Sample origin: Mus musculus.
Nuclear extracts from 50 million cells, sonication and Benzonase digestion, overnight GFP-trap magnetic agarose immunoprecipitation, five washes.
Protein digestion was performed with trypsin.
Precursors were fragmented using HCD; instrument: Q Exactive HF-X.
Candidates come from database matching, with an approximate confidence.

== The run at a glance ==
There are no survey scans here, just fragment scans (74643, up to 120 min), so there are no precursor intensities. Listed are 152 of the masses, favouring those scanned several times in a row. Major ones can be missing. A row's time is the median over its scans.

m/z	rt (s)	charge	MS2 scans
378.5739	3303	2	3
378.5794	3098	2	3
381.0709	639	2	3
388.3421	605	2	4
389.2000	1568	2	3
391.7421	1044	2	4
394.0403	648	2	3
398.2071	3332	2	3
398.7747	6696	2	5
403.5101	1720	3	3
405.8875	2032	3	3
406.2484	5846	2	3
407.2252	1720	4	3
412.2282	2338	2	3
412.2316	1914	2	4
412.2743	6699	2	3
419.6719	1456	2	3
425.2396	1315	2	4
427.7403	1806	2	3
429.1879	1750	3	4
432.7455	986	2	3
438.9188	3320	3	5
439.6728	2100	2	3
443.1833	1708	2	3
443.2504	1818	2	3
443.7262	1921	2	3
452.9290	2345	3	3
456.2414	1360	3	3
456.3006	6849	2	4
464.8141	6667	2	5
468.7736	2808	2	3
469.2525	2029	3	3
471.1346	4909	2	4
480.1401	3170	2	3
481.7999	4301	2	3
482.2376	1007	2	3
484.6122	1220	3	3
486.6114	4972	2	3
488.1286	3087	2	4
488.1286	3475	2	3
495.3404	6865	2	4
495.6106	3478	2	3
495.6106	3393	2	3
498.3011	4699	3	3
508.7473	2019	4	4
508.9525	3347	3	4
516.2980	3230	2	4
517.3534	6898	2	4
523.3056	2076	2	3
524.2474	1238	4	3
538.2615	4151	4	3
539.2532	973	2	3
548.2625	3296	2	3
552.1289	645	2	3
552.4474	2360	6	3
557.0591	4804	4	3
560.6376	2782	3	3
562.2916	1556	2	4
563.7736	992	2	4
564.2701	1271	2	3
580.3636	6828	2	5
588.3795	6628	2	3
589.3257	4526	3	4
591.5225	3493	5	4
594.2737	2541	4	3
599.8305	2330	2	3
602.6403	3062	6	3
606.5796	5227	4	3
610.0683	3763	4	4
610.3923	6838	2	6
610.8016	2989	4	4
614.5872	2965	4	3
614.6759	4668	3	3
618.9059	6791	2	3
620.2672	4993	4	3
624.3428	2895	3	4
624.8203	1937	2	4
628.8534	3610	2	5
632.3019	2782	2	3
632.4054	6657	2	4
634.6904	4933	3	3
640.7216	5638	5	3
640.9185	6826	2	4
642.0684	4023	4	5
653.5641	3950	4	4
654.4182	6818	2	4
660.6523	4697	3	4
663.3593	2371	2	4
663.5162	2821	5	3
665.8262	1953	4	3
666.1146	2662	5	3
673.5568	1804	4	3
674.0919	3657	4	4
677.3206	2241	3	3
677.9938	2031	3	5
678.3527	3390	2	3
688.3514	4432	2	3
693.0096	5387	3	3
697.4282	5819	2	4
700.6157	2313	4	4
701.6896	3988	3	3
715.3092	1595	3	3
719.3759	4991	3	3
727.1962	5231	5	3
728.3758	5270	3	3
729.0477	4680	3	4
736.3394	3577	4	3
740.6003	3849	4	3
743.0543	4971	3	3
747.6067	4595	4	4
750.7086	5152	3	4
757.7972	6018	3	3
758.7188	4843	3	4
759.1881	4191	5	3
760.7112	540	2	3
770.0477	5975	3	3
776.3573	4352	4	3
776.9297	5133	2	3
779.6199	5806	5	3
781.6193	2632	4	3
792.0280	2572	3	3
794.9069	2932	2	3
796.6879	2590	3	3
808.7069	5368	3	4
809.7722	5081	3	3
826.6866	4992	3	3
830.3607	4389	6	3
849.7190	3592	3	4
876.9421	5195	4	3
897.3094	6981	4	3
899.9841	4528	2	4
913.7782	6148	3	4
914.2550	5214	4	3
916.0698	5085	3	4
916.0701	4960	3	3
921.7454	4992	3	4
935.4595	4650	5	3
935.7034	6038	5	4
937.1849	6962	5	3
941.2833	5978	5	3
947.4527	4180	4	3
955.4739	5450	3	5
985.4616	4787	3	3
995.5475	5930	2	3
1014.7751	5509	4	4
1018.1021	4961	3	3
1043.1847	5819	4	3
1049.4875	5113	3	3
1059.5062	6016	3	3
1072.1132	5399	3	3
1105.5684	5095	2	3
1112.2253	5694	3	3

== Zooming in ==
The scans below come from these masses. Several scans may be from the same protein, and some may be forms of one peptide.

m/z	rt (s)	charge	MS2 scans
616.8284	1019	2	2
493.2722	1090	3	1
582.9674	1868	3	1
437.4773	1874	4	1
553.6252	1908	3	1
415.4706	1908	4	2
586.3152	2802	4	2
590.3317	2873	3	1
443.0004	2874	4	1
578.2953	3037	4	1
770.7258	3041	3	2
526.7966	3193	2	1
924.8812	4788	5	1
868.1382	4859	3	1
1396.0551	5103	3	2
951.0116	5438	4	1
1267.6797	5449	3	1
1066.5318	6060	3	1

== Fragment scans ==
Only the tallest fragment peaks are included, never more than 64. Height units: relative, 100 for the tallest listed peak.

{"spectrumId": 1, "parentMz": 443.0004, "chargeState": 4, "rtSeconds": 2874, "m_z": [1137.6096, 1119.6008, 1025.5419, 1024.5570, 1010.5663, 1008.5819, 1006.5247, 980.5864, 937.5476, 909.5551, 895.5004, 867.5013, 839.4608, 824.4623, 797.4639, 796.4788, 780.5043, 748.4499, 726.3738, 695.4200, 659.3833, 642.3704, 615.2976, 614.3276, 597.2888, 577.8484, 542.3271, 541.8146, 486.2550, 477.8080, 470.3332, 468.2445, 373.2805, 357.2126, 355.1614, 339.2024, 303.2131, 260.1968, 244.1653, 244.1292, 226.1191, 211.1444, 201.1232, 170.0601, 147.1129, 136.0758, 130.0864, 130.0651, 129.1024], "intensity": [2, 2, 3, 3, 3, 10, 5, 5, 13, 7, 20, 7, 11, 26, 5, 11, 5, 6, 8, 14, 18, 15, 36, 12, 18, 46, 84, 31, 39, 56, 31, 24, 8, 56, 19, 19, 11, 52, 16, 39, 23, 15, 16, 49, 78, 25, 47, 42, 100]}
Peak labels: [(147.11, "y1 +K"), (260.20, "y2 +L"), (373.28, "y3 +L"), (470.33, "y4 +P"), (477.81, "y9²⁺"), (542.33, "y10²⁺ +E"), (577.85, "y11²⁺ +A"), (642.37, "y12²⁺ +E"), (244.13, "b2 +KD"), (357.21, "b3 +L"), (486.26, "b4 +E"), (615.30, "b5 +E"), (129.10, "y1-H2O"), (130.09, "y1-NH3"), (226.12, "b2-H2O"), (339.20, "b3-H2O"), (468.24, "b4-H2O"), (597.29, "b5-H2O"), (211.14, "internal-PL")]
Hits:
  KDLEEAEGRLASPLLK (99%)
Protein: Delta-1-pyrroline-5-carboxylate synthase (Aldh18a1, Q9Z110)

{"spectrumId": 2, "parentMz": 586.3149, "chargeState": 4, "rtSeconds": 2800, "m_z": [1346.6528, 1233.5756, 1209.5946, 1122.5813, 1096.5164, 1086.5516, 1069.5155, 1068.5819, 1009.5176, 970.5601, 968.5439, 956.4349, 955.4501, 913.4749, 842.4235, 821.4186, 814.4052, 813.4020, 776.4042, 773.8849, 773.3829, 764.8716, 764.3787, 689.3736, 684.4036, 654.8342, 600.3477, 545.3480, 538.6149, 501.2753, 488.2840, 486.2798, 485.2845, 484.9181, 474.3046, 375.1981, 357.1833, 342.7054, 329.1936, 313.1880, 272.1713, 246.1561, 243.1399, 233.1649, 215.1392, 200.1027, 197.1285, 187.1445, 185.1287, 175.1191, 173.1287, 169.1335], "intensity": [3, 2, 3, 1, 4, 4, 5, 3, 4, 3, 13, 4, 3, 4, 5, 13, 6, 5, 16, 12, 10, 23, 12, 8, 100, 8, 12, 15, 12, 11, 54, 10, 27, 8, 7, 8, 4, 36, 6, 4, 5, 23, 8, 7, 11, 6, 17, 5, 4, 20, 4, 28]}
Peak labels: [(175.12, "y1 +R"), (246.16, "y2 +A"), (375.20, "y3 +E"), (488.28, "y4 +L"), (684.40, "y6 +PV"), (342.71, "y6²⁺"), (200.10, "b2 +QA"), (313.19, "b3 +L"), (1086.55, "b10"), (773.38, "b14²⁺"), (955.45, "b9-H2O"), (956.43, "b9-NH3"), (1069.52, "b10-NH3"), (764.38, "b14-H2O²⁺"), (764.87, "b14-NH3²⁺"), (821.42, "b15-NH3²⁺"), (169.13, "internal-PV-CO"), (185.13, "internal-AL"), (197.13, "internal-PV"), (773.88, "b14²⁺ 13C")]
Hits:
  QALHSGQNHLKEMAIPVLEAR (90%)
Protein: Delta-1-pyrroline-5-carboxylate synthase (Aldh18a1, Q9Z110)

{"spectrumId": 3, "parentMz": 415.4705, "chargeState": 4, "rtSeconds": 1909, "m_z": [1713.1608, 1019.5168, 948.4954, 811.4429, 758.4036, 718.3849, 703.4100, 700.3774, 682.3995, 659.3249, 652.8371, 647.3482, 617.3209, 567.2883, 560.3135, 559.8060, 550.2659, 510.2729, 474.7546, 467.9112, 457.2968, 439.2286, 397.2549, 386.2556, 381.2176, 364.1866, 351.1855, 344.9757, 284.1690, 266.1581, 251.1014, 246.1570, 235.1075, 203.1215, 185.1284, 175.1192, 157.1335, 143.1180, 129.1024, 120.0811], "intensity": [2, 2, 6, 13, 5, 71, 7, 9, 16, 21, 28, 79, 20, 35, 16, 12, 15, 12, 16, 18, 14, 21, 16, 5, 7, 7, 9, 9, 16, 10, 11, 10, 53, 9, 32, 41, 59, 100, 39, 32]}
Peak labels: [(175.12, "y1 +R"), (682.40, "y5"), (811.44, "y6 +E"), (948.50, "y7 +H"), (474.75, "y7²⁺"), (510.27, "y8²⁺ +A"), (559.81, "y9²⁺ +V"), (617.32, "y10²⁺ +D"), (652.84, "y11²⁺ +A"), (467.91, "y12³⁺ +P"), (351.19, "y12⁴⁺"), (143.12, "a2")]
Hits:
  GLSPADVAHEHLKER (99%)
Protein: Zinc finger protein GLI2 (Gli2, Q0VGT2)

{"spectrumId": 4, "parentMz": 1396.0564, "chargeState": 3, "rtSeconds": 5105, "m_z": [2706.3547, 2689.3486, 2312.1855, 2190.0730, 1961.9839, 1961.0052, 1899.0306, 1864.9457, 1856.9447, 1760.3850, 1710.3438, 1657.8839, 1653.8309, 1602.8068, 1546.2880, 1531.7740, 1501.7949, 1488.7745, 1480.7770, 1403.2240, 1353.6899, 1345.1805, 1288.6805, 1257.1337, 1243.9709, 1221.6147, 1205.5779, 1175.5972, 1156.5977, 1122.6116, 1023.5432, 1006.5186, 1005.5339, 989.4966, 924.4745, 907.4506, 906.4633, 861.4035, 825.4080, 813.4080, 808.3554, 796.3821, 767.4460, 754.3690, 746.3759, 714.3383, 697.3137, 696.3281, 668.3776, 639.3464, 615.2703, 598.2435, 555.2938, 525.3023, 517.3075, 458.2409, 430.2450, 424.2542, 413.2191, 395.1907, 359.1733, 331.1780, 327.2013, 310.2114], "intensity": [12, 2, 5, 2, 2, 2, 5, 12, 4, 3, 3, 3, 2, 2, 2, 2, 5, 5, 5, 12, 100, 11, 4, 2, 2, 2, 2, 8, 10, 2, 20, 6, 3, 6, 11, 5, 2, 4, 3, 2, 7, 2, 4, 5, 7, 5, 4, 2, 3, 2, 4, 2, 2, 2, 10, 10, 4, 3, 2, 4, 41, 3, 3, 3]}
Peak labels: [(517.31, "y5"), (746.38, "y7 +ND"), (861.40, "y8 +D"), (989.50, "y9 +K"), (1175.60, "y11 +SV"), (1288.68, "y12 +I"), (1501.79, "y14 +NV"), (1657.88, "y16 +GV"), (1899.03, "y18 +LQ"), (2312.19, "y22"), (1156.60, "y22²⁺"), (2706.35, "y26"), (1353.69, "y26²⁺"), (1403.22, "y27²⁺ +V"), (1602.81, "y31²⁺"), (1710.34, "y33²⁺ +NT"), (1864.95, "y36²⁺ +PIV"), (359.17, "b3 +MNI"), (458.24, "b4 +V"), (555.29, "b5 +P"), (668.38, "b6 +I"), (767.45, "b7 +V"), (1480.78, "b14"), (2689.35, "y26-NH3"), (1345.18, "y26-NH3²⁺"), (1856.94, "b18-H2O"), (1961.98, "b38-H2O²⁺"), (331.18, "a3"), (430.25, "a4"), (310.21, "internal-IVP"), (327.20, "internal-NIV"), (395.19, "internal-PPAE"), (424.25, "internal-NIVP"), (525.30, "internal-PIVNT"), (639.35, "internal-PIVNTN")]
Hits:
  MNIVPIVNTNDAVVPPAEPNSDLQGVNVISVKDNDSLAAR (90%)
Protein: Delta-1-pyrroline-5-carboxylate synthase (Aldh18a1, Q9Z110)

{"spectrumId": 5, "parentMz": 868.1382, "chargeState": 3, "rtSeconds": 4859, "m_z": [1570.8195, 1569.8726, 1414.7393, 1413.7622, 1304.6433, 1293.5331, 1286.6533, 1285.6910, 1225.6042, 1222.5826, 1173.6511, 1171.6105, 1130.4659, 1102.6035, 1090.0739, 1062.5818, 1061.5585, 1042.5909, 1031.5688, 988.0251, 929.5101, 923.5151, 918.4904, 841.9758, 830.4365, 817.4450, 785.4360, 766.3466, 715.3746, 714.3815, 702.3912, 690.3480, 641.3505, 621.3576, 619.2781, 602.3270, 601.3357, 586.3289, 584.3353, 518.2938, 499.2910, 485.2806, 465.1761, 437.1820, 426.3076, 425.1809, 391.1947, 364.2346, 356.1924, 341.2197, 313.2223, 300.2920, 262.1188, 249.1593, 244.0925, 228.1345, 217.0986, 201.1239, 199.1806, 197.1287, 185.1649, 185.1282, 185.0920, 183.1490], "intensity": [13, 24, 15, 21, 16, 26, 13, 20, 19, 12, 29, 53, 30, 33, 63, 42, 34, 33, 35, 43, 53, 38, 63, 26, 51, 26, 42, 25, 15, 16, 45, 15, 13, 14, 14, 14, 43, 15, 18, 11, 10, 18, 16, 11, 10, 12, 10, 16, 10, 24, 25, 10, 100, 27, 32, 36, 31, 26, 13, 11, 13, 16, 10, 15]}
Peak labels: [(518.29, "y4"), (817.45, "y7 +DAI"), (918.49, "y8 +T"), (1031.57, "y9 +L"), (1102.60, "y10 +A"), (1173.65, "y11 +A"), (228.13, "b3 +GLG"), (341.22, "b4 +I"), (584.34, "b11²⁺"), (715.37, "b13²⁺ +MM"), (1286.65, "y12-H2O"), (641.35, "b12-NH3²⁺"), (313.22, "a4")]
Hits:
  GLGILSLKQQEMMAALTDAIQDKK (90%)
Protein: Stalled ribosome sensor GCN1 (Gcn1, E9PVA8)

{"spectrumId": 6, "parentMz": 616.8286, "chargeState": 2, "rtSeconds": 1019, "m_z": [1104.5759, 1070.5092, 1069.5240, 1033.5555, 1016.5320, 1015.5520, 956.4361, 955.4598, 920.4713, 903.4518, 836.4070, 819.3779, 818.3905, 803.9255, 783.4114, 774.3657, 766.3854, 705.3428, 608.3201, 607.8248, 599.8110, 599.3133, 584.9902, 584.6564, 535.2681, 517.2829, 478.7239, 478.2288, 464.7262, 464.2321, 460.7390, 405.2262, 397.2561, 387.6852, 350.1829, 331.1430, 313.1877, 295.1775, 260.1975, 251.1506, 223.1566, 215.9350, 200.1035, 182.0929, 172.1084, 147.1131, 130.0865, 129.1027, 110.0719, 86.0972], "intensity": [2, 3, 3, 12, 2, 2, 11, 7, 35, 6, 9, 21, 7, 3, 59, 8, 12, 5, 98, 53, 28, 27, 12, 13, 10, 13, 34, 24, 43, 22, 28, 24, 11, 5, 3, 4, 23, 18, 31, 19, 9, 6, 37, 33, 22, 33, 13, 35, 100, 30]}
Peak labels: [(147.11, "y1 +K"), (260.20, "y2 +L"), (397.26, "y3 +H"), (783.41, "y7"), (920.47, "y8 +H"), (460.74, "y8²⁺"), (1033.56, "y9 +L"), (517.28, "y9²⁺"), (200.10, "b2 +QA"), (313.19, "b3 +L"), (836.41, "b8"), (129.10, "y1-H2O"), (130.09, "y1-NH3"), (766.39, "y7-NH3"), (903.45, "y8-NH3"), (1015.55, "y9-H2O"), (1016.53, "y9-NH3"), (182.09, "b2-H2O"), (295.18, "b3-H2O"), (818.39, "b8-H2O"), (819.38, "b8-NH3"), (955.46, "b9-H2O"), (956.44, "b9-NH3"), (478.23, "b9-H2O²⁺"), (478.72, "b9-NH3²⁺"), (1069.52, "b10-NH3"), (535.27, "b10-NH3²⁺"), (172.11, "a2"), (607.82, "prec-H2O²⁺"), (608.32, "prec-NH3²⁺"), (223.16, "internal-LH-CO"), (251.15, "internal-LH"), (86.10, "imm. L/I"), (110.07, "imm. H")]
Hits:
  QALHSGQNHLK (99%)
Protein: Delta-1-pyrroline-5-carboxylate synthase (Aldh18a1, Q9Z110)

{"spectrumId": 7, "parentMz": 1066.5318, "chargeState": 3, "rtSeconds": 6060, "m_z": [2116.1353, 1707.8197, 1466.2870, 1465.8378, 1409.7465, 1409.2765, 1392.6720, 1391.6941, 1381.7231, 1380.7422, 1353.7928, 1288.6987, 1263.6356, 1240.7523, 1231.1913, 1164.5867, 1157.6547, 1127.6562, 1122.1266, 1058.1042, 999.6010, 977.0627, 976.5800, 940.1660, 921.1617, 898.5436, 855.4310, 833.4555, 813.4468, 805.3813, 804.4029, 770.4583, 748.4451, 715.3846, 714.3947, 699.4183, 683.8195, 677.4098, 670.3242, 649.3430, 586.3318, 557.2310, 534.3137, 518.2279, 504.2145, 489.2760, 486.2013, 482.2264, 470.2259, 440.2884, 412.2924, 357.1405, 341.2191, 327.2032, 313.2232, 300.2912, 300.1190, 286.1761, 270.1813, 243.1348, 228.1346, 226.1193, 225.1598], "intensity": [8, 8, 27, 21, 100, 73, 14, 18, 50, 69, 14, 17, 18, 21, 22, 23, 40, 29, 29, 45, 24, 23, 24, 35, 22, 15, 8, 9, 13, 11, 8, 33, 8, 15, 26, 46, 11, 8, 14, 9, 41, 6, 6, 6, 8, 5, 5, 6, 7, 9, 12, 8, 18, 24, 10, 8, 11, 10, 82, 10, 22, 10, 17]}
Peak labels: [(534.31, "y4"), (649.34, "y5 +D"), (833.46, "y7 +AI"), (1391.69, "y12"), (1263.64, "b11"), (683.82, "b12²⁺ +C"), (1707.82, "b15 +IEV"), (1392.67, "b25-NH3²⁺")]
Hits:
  SLRTEYGDLEVCIEVVDSVQEAIDHIHK (90%)
Protein: Delta-1-pyrroline-5-carboxylate synthase (Aldh18a1, Q9Z110)
Likely co-fragmented peptide: GLVLGPSDFAQYQSQIAALLQTKAPLAATAR [z=3] - b3 270.18, b5 440.29, y5 489.28, y7 699.42, y9 898.54, y10 999.60, y11 1127.66

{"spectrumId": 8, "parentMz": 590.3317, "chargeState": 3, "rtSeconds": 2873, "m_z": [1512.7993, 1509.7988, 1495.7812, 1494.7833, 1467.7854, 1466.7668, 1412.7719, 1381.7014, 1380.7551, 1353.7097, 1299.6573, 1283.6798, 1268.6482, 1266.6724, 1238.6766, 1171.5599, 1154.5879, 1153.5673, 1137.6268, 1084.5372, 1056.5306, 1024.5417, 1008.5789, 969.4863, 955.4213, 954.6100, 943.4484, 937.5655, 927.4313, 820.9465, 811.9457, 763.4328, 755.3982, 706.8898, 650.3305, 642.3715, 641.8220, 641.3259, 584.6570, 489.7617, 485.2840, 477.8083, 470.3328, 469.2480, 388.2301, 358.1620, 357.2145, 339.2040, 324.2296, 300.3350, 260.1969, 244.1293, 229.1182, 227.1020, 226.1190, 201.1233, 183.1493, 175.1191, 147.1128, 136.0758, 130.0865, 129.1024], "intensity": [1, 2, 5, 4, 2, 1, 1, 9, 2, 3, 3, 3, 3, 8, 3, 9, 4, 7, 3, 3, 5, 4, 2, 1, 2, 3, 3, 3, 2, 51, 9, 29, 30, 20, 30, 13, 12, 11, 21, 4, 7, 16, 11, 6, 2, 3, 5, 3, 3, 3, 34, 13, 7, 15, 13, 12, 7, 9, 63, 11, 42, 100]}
The same neutral mass as scan 1, at another charge and at about the same time. Recurring here: that scan's b2, b3, y1, y2, y4, y9²⁺ and y12²⁺.
Peak labels: [(147.11, "y1 +K"), (260.20, "y2 +L"), (470.33, "y4 +PL"), (954.61, "y9"), (477.81, "y9²⁺"), (642.37, "y12²⁺ +EAE"), (1412.77, "y13 +E"), (706.89, "y13²⁺"), (763.43, "y14²⁺ +L"), (820.95, "y15²⁺ +D"), (244.13, "b2 +KD"), (357.21, "b3 +L"), (1299.66, "b12"), (650.33, "b12²⁺"), (1509.80, "b14 +PL"), (755.40, "b14²⁺"), (811.95, "b15²⁺ +L"), (129.10, "y1-H2O"), (130.09, "y1-NH3"), (226.12, "b2-H2O"), (227.10, "b2-NH3"), (339.20, "b3-H2O"), (641.33, "b12-H2O²⁺"), (641.82, "b12-NH3²⁺"), (584.66, "prec-NH3³⁺"), (201.12, "internal-DL-CO"), (229.12, "internal-DL"), (324.23, "internal-PLL"), (358.16, "internal-DLE")]
Hits:
  KDLEEAEGRLASPLLK (99%)
Protein: Delta-1-pyrroline-5-carboxylate synthase (Aldh18a1, Q9Z110)

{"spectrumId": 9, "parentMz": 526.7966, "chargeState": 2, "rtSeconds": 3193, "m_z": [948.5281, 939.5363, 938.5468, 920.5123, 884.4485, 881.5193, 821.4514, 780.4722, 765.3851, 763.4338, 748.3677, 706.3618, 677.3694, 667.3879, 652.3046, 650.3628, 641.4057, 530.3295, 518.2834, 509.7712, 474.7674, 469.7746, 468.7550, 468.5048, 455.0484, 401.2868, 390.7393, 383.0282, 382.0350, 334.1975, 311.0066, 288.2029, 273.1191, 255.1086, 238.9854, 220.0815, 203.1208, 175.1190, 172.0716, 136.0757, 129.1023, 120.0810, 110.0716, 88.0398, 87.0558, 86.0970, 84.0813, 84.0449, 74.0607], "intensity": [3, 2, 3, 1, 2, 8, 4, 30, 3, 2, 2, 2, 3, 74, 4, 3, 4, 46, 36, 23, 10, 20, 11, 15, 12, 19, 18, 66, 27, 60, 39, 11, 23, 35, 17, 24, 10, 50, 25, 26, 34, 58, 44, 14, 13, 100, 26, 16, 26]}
Peak labels: [(175.12, "y1 +R"), (288.20, "y2 +L"), (401.29, "y3 +L"), (530.33, "y4 +E"), (667.39, "y5 +H"), (334.20, "y5²⁺"), (780.47, "y6 +L"), (390.74, "y6²⁺"), (881.52, "y7 +T"), (938.55, "y8 +G"), (469.77, "y8²⁺"), (172.07, "b2 +NG"), (273.12, "b3 +T"), (652.30, "b6 +LHE"), (765.39, "b7 +L"), (650.36, "y5-NH3"), (255.11, "b3-H2O"), (748.37, "b7-NH3"), (87.06, "a1"), (518.28, "prec-NH3²⁺"), (74.06, "imm. T"), (84.04, "imm. E-H2O"), (86.10, "imm. L/I"), (110.07, "imm. H")]
Hits:
  NGTLHELLR (99%)
Protein: Delta-1-pyrroline-5-carboxylate synthase (Aldh18a1, Q9Z110)

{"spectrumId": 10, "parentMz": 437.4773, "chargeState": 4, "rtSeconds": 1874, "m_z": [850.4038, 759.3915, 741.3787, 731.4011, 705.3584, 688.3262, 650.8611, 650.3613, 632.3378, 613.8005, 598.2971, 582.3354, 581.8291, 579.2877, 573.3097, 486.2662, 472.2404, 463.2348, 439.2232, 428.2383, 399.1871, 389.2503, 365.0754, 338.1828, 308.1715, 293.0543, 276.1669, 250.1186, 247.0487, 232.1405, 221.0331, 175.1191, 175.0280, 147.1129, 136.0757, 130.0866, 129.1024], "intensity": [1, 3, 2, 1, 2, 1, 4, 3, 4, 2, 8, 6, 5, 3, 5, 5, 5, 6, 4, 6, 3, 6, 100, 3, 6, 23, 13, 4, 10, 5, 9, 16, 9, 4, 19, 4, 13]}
Peak labels: [(175.12, "y1 +R"), (276.17, "y2 +T"), (389.25, "y3 +L"), (705.36, "y6 +DSN"), (308.17, "b3 +GLH"), (759.39, "b7"), (472.24, "b9²⁺ +PS"), (579.29, "b11²⁺ +VD"), (486.27, "y4-NH3"), (688.33, "y6-NH3"), (741.38, "b7-H2O"), (463.23, "b9-H2O²⁺"), (613.80, "b12-H2O²⁺"), (399.19, "internal-PSVD")]
Hits:
  GLHVQSHPSVDSNLTR (99%)
Protein: Zinc finger protein GLI2 (Gli2, Q0VGT2)

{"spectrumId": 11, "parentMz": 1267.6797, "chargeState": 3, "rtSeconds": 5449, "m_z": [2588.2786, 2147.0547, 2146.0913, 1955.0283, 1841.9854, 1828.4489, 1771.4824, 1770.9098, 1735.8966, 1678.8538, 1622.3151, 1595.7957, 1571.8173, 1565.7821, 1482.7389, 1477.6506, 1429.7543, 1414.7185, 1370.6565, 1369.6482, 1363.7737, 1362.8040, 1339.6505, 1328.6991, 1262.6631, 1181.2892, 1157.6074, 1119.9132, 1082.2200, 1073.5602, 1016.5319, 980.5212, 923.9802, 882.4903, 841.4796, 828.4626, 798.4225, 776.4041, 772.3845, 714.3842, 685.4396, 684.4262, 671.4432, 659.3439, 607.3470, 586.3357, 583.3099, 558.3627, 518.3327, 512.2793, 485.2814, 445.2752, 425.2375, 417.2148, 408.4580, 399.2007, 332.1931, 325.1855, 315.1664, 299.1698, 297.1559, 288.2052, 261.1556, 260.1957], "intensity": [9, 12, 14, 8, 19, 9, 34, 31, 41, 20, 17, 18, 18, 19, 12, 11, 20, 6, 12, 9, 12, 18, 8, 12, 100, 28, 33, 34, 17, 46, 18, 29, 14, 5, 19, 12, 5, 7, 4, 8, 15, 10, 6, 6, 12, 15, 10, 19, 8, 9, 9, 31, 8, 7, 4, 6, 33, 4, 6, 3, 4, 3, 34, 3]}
Peak labels: [(261.16, "y2 +NK"), (332.19, "y3 +A"), (445.28, "y4 +L"), (558.36, "y5 +L"), (671.44, "y6 +I"), (607.35, "y10²⁺"), (1328.70, "y11 +D"), (1429.75, "y12 +T"), (828.46, "y14²⁺ +LL"), (1841.99, "y16 +AD"), (1571.82, "y27²⁺"), (417.21, "b4"), (659.34, "b6 +LE"), (1482.74, "b13"), (798.42, "b14²⁺ +I"), (923.98, "b16²⁺ +NH"), (980.52, "b17²⁺ +L"), (2146.09, "b19 +AD"), (1073.56, "b19²⁺"), (1565.78, "b27²⁺"), (1622.32, "b28²⁺ +I"), (1678.85, "b29²⁺ +L"), (1770.91, "b31²⁺ +LA"), (315.17, "y3-NH3"), (399.20, "b4-H2O"), (299.17, "internal-LAN")]
Hits:
  MLATLEPEQRAEIINHLADLLTDQREEILLANK (90%)
Protein: Delta-1-pyrroline-5-carboxylate synthase (Aldh18a1, Q9Z110)

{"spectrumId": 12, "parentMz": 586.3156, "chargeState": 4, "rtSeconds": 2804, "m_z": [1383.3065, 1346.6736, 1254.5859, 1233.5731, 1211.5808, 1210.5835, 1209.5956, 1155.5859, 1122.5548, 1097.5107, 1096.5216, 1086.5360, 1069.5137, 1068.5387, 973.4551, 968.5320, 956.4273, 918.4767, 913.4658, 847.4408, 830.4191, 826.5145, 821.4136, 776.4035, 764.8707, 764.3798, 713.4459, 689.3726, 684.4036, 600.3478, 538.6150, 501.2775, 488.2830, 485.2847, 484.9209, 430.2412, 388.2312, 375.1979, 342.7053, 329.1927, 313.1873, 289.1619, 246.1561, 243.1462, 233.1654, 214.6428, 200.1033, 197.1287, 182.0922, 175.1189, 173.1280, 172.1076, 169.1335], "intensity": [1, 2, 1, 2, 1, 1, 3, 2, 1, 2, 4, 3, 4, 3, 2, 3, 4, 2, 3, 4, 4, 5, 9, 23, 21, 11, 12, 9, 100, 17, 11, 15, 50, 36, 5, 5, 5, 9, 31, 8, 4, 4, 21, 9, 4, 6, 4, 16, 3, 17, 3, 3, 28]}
The same precursor as scan 2 and at about the same time. Shared peaks include that scan's b3, b10, y1, y2, y3, y4, y6 and y6²⁺.
Peak labels: [(175.12, "y1 +R"), (246.16, "y2 +A"), (375.20, "y3 +E"), (488.28, "y4 +L"), (684.40, "y6 +PV"), (342.71, "y6²⁺"), (200.10, "b2 +QA"), (313.19, "b3 +L"), (973.46, "b9"), (1086.54, "b10 +L"), (182.09, "b2-H2O"), (956.43, "b9-NH3"), (1068.54, "b10-H2O"), (1069.51, "b10-NH3"), (764.38, "b14-H2O²⁺"), (764.87, "b14-NH3²⁺"), (821.41, "b15-NH3²⁺"), (172.11, "a2"), (169.13, "internal-PV-CO"), (197.13, "internal-PV")]
Hits:
  QALHSGQNHLKEMAIPVLEAR (90%)
Protein: Delta-1-pyrroline-5-carboxylate synthase (Aldh18a1, Q9Z110)

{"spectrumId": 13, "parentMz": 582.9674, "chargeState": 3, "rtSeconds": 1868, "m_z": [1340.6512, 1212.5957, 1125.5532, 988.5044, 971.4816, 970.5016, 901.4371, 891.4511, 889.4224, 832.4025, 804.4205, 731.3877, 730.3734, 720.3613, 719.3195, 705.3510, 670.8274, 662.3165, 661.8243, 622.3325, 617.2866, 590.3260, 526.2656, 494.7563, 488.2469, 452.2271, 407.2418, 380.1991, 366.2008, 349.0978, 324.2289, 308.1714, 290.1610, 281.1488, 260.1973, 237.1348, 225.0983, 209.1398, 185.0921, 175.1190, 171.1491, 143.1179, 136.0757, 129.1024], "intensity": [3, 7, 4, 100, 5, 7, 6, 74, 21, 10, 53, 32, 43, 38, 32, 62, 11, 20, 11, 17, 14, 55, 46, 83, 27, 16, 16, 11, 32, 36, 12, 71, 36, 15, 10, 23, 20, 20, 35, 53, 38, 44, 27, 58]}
Same neutral mass as scan 10, in a different charge state and at about the same time. Recurring here: scan 10's b3, y1 and y6.
Peak labels: [(175.12, "y1 +R"), (590.33, "y5"), (705.35, "y6 +D"), (804.42, "y7 +V"), (891.45, "y8 +S"), (988.50, "y9 +P"), (494.76, "y9²⁺"), (1125.55, "y10 +H"), (1212.60, "y11 +S"), (1340.65, "y12 +Q"), (670.83, "y12²⁺"), (720.36, "y13²⁺ +V"), (526.27, "y14³⁺ +H"), (308.17, "b3 +GLH"), (407.24, "b4 +V"), (622.33, "b6 +QS"), (380.20, "b7²⁺ +H"), (970.50, "y9-H2O"), (971.48, "y9-NH3"), (661.82, "y12-H2O²⁺"), (662.32, "y12-NH3²⁺"), (290.16, "b3-H2O"), (143.12, "a2"), (185.09, "internal-PS"), (209.14, "internal-HV-CO"), (225.10, "internal-SH"), (237.13, "internal-HV"), (452.23, "internal-HVQS")]
Hits:
  GLHVQSHPSVDSNLTR (99%)
Protein: Zinc finger protein GLI2 (Gli2, Q0VGT2)

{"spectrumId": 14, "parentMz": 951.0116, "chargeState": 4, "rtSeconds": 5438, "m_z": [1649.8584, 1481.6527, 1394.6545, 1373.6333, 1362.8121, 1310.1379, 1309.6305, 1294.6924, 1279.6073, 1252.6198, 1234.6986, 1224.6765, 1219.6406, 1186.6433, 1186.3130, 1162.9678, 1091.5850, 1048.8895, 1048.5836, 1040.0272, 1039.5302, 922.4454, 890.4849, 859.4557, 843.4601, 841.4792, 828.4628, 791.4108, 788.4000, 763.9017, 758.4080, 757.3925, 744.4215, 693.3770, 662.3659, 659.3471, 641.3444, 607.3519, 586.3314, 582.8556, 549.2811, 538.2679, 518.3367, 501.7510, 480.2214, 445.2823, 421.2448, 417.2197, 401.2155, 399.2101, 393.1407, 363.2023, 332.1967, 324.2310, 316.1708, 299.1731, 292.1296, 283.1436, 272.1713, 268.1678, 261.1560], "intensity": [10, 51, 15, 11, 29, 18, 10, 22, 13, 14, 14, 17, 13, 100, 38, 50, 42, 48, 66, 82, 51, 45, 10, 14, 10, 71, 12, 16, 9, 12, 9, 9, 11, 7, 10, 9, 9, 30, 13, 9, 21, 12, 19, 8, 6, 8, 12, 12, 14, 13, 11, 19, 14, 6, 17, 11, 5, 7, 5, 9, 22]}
The same neutral mass as scan 11, at another charge and at about the same time. Recurring here: scan 11's b4, b6, y2, y3, y4, y10²⁺ and y14²⁺.
Peak labels: [(261.16, "y2 +NK"), (332.20, "y3 +A"), (445.28, "y4 +L"), (607.35, "y10²⁺"), (828.46, "y14²⁺"), (1186.31, "y31³⁺"), (316.17, "b3 +MLA"), (417.22, "b4 +T"), (659.35, "b6 +LE"), (1186.64, "b21²⁺"), (1294.69, "b23²⁺ +TD"), (399.21, "b4-H2O"), (641.34, "b6-H2O"), (299.17, "internal-LAN")]
Hits:
  MLATLEPEQRAEIINHLADLLTDQREEILLANK (90%)
Protein: Delta-1-pyrroline-5-carboxylate synthase (Aldh18a1, Q9Z110)

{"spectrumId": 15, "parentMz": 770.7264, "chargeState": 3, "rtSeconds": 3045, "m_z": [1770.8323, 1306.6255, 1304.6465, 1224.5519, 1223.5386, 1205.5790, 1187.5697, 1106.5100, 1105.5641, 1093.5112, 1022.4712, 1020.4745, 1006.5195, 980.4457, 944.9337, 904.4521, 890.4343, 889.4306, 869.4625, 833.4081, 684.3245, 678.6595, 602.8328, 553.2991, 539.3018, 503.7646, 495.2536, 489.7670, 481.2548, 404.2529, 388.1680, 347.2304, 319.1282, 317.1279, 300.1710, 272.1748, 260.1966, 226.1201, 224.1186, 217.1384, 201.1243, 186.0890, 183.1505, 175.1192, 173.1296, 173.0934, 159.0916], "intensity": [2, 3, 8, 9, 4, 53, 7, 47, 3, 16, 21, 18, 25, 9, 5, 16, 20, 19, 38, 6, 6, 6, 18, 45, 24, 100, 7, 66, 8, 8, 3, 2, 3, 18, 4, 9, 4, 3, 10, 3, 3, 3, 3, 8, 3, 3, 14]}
Peak labels: [(260.20, "y2 +LK"), (347.23, "y3 +S"), (404.25, "y4 +G"), (904.45, "y8"), (1106.51, "y10 +SD"), (1205.58, "y11 +V"), (1304.65, "y12 +V"), (300.17, "b2 +WL"), (869.46, "b7"), (1006.52, "b8 +H"), (503.76, "b8²⁺"), (553.30, "b9²⁺ +V"), (602.83, "b10²⁺ +V"), (1187.57, "y11-H2O"), (495.25, "b8-NH3²⁺"), (272.17, "a2"), (173.13, "internal-SL-CO"), (186.09, "internal-GQ"), (201.12, "internal-SL"), (159.09, "imm. W")]
Hits:
  WLLRGQDHVVSDFSEHGSLK (90%)
Protein: Delta-1-pyrroline-5-carboxylate synthase (Aldh18a1, Q9Z110)

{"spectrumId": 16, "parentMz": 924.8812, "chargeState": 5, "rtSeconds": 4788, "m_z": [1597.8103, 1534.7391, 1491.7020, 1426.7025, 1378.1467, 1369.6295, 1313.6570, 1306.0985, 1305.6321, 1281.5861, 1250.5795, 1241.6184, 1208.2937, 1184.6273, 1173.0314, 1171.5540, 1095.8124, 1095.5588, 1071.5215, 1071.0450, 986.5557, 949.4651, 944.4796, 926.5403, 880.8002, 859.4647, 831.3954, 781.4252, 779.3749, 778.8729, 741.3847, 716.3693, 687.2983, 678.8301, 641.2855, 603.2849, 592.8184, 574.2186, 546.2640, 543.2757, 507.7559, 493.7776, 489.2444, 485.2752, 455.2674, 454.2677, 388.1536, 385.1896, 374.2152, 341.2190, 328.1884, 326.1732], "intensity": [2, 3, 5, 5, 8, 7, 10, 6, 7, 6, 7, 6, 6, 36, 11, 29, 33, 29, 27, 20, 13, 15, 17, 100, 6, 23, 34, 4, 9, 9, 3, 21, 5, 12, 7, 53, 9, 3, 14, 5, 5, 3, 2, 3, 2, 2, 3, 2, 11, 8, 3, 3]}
Peak labels: none made
Hits: none found
Several fragments fit a peptide of similar m/z: ADLMDRLQAALDNEAGGRPAM(ox)EPGNGSLDLGGDAAGR [z=4] - y4 374.22, y5 489.24, y6 546.26, y7 603.28, y8 716.37, y9 831.40, y10 944.48, b12 1313.66

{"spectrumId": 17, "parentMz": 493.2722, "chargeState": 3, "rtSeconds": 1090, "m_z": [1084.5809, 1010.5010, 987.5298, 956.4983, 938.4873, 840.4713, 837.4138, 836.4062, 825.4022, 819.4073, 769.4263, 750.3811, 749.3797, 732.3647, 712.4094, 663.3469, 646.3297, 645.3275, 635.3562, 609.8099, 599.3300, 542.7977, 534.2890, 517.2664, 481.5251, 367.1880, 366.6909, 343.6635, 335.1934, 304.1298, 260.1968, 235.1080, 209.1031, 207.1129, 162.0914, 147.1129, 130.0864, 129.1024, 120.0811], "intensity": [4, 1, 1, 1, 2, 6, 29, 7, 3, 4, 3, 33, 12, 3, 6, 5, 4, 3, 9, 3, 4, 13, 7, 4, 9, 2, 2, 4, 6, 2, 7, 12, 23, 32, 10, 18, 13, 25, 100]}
Peak labels: [(147.11, "y1 +K"), (260.20, "y2 +L"), (769.43, "y6"), (840.47, "y7 +A"), (987.53, "y8 +F"), (1084.58, "y9 +P"), (542.80, "y9²⁺"), (635.36, "y11²⁺ +GK"), (209.10, "b2 +AH"), (609.81, "b11²⁺"), (129.10, "y1-H2O"), (130.09, "y1-NH3"), (534.29, "y9-NH3²⁺"), (120.08, "imm. F")]
Hits:
  AHGKPFAHRSELK (99%)
Protein: Delta-1-pyrroline-5-carboxylate synthase (Aldh18a1, Q9Z110)

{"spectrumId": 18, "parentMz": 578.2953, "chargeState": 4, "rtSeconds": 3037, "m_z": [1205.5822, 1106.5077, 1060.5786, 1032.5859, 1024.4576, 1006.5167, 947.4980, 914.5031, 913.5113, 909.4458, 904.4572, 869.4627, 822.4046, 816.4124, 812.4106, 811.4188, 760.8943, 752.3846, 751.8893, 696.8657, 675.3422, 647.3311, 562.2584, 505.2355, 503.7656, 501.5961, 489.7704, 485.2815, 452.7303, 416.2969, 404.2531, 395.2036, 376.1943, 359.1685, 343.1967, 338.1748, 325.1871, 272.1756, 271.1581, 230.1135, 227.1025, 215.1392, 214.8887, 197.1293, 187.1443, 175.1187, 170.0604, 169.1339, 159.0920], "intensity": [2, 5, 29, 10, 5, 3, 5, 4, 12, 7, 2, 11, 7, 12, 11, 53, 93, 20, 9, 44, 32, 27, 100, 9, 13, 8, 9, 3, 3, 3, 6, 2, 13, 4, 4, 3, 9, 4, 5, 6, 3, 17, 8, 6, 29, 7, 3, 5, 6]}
The same neutral mass as scan 15, in a different charge state and at about the same time. Recurring here: that scan's b7, b8, b8²⁺, y4, y8, y10 and y11.
Peak labels: [(404.25, "y4"), (271.16, "y5²⁺ +H"), (904.46, "y8 +FSE"), (452.73, "y8²⁺"), (1106.51, "y10 +SD"), (1205.58, "y11 +V"), (869.46, "b7"), (1006.52, "b8 +H"), (503.77, "b8²⁺"), (812.41, "b14-NH3²⁺"), (272.18, "a2"), (395.20, "internal-HGSL"), (159.09, "imm. W")]
Hits:
  WLLRGQDHVVSDFSEHGSLK (90%)
Protein: Delta-1-pyrroline-5-carboxylate synthase (Aldh18a1, Q9Z110)

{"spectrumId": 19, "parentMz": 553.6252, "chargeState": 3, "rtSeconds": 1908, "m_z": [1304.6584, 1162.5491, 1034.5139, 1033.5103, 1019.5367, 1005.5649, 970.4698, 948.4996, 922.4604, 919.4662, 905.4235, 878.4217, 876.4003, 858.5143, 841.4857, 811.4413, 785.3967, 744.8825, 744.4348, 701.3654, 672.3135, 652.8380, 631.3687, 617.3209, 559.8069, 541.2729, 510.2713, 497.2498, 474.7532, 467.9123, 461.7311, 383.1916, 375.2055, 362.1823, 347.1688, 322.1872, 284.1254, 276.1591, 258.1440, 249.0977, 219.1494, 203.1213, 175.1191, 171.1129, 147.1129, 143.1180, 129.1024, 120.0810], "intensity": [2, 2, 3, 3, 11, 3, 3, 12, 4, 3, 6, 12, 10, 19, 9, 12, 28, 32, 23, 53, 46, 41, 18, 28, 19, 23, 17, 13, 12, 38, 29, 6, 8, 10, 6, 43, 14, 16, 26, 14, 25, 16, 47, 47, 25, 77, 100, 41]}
Same neutral mass as scan 3, in a different charge state and at about the same time. Shared peaks include that scan's y6, y7, y7²⁺, y8²⁺, y9²⁺, y10²⁺, y11²⁺ and y12³⁺.
Peak labels: [(175.12, "y1 +R"), (811.44, "y6"), (948.50, "y7 +H"), (474.75, "y7²⁺"), (1019.54, "y8 +A"), (510.27, "y8²⁺"), (559.81, "y9²⁺ +V"), (617.32, "y10²⁺ +D"), (1304.66, "y11 +A"), (652.84, "y11²⁺"), (701.37, "y12²⁺ +P"), (467.91, "y12³⁺"), (744.88, "y13²⁺ +S"), (171.11, "b2 +GL"), (258.14, "b3 +S"), (143.12, "a2"), (284.13, "internal-PAD"), (383.19, "internal-PADV")]
Hits:
  GLSPADVAHEHLKER (99%)
Protein: Zinc finger protein GLI2 (Gli2, Q0VGT2)

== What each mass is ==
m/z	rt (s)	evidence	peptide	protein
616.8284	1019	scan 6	QALHSGQNHLK	Aldh18a1
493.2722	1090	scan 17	AHGKPFAHRSELK	Aldh18a1
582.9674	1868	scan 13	GLHVQSHPSVDSNLTR	Gli2
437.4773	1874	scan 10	GLHVQSHPSVDSNLTR	Gli2
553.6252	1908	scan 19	GLSPADVAHEHLKER	Gli2
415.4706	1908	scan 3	GLSPADVAHEHLKER	Gli2
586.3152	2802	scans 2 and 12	QALHSGQNHLKEMAIPVLEAR	Aldh18a1
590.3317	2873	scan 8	KDLEEAEGRLASPLLK	Aldh18a1
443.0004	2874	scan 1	KDLEEAEGRLASPLLK	Aldh18a1
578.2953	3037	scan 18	WLLRGQDHVVSDFSEHGSLK	Aldh18a1
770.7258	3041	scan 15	WLLRGQDHVVSDFSEHGSLK	Aldh18a1
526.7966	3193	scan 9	NGTLHELLR	Aldh18a1
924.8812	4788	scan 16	unknown	-
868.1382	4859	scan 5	GLGILSLKQQEMMAALTDAIQDKK	Gcn1
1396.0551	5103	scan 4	MNIVPIVNTNDAVVPPAEPNSDLQGVNVISVKDNDSLAAR	Aldh18a1
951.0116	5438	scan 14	MLATLEPEQRAEIINHLADLLTDQREEILLANK	Aldh18a1
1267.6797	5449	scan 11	MLATLEPEQRAEIINHLADLLTDQREEILLANK	Aldh18a1
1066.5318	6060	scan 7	SLRTEYGDLEVCIEVVDSVQEAIDHIHK	Aldh18a1

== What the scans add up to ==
- Scans 1, 2, 4, 6, 7, 8, 9, 11, 12, 14, 15, 17 and 18: 9 peptides of Delta-1-pyrroline-5-carboxylate synthase (Aldh18a1, Q9Z110). These scans cover residues 56-68, 139-159, 204-252, 376-424, 663-690 and 762-781 of its 795 residues.
- Scans 3, 10, 13 and 19: 2 peptides of Zinc finger protein GLI2 (Gli2, Q0VGT2). These scans cover residues 143-157 and 992-1007 of its 1544 residues.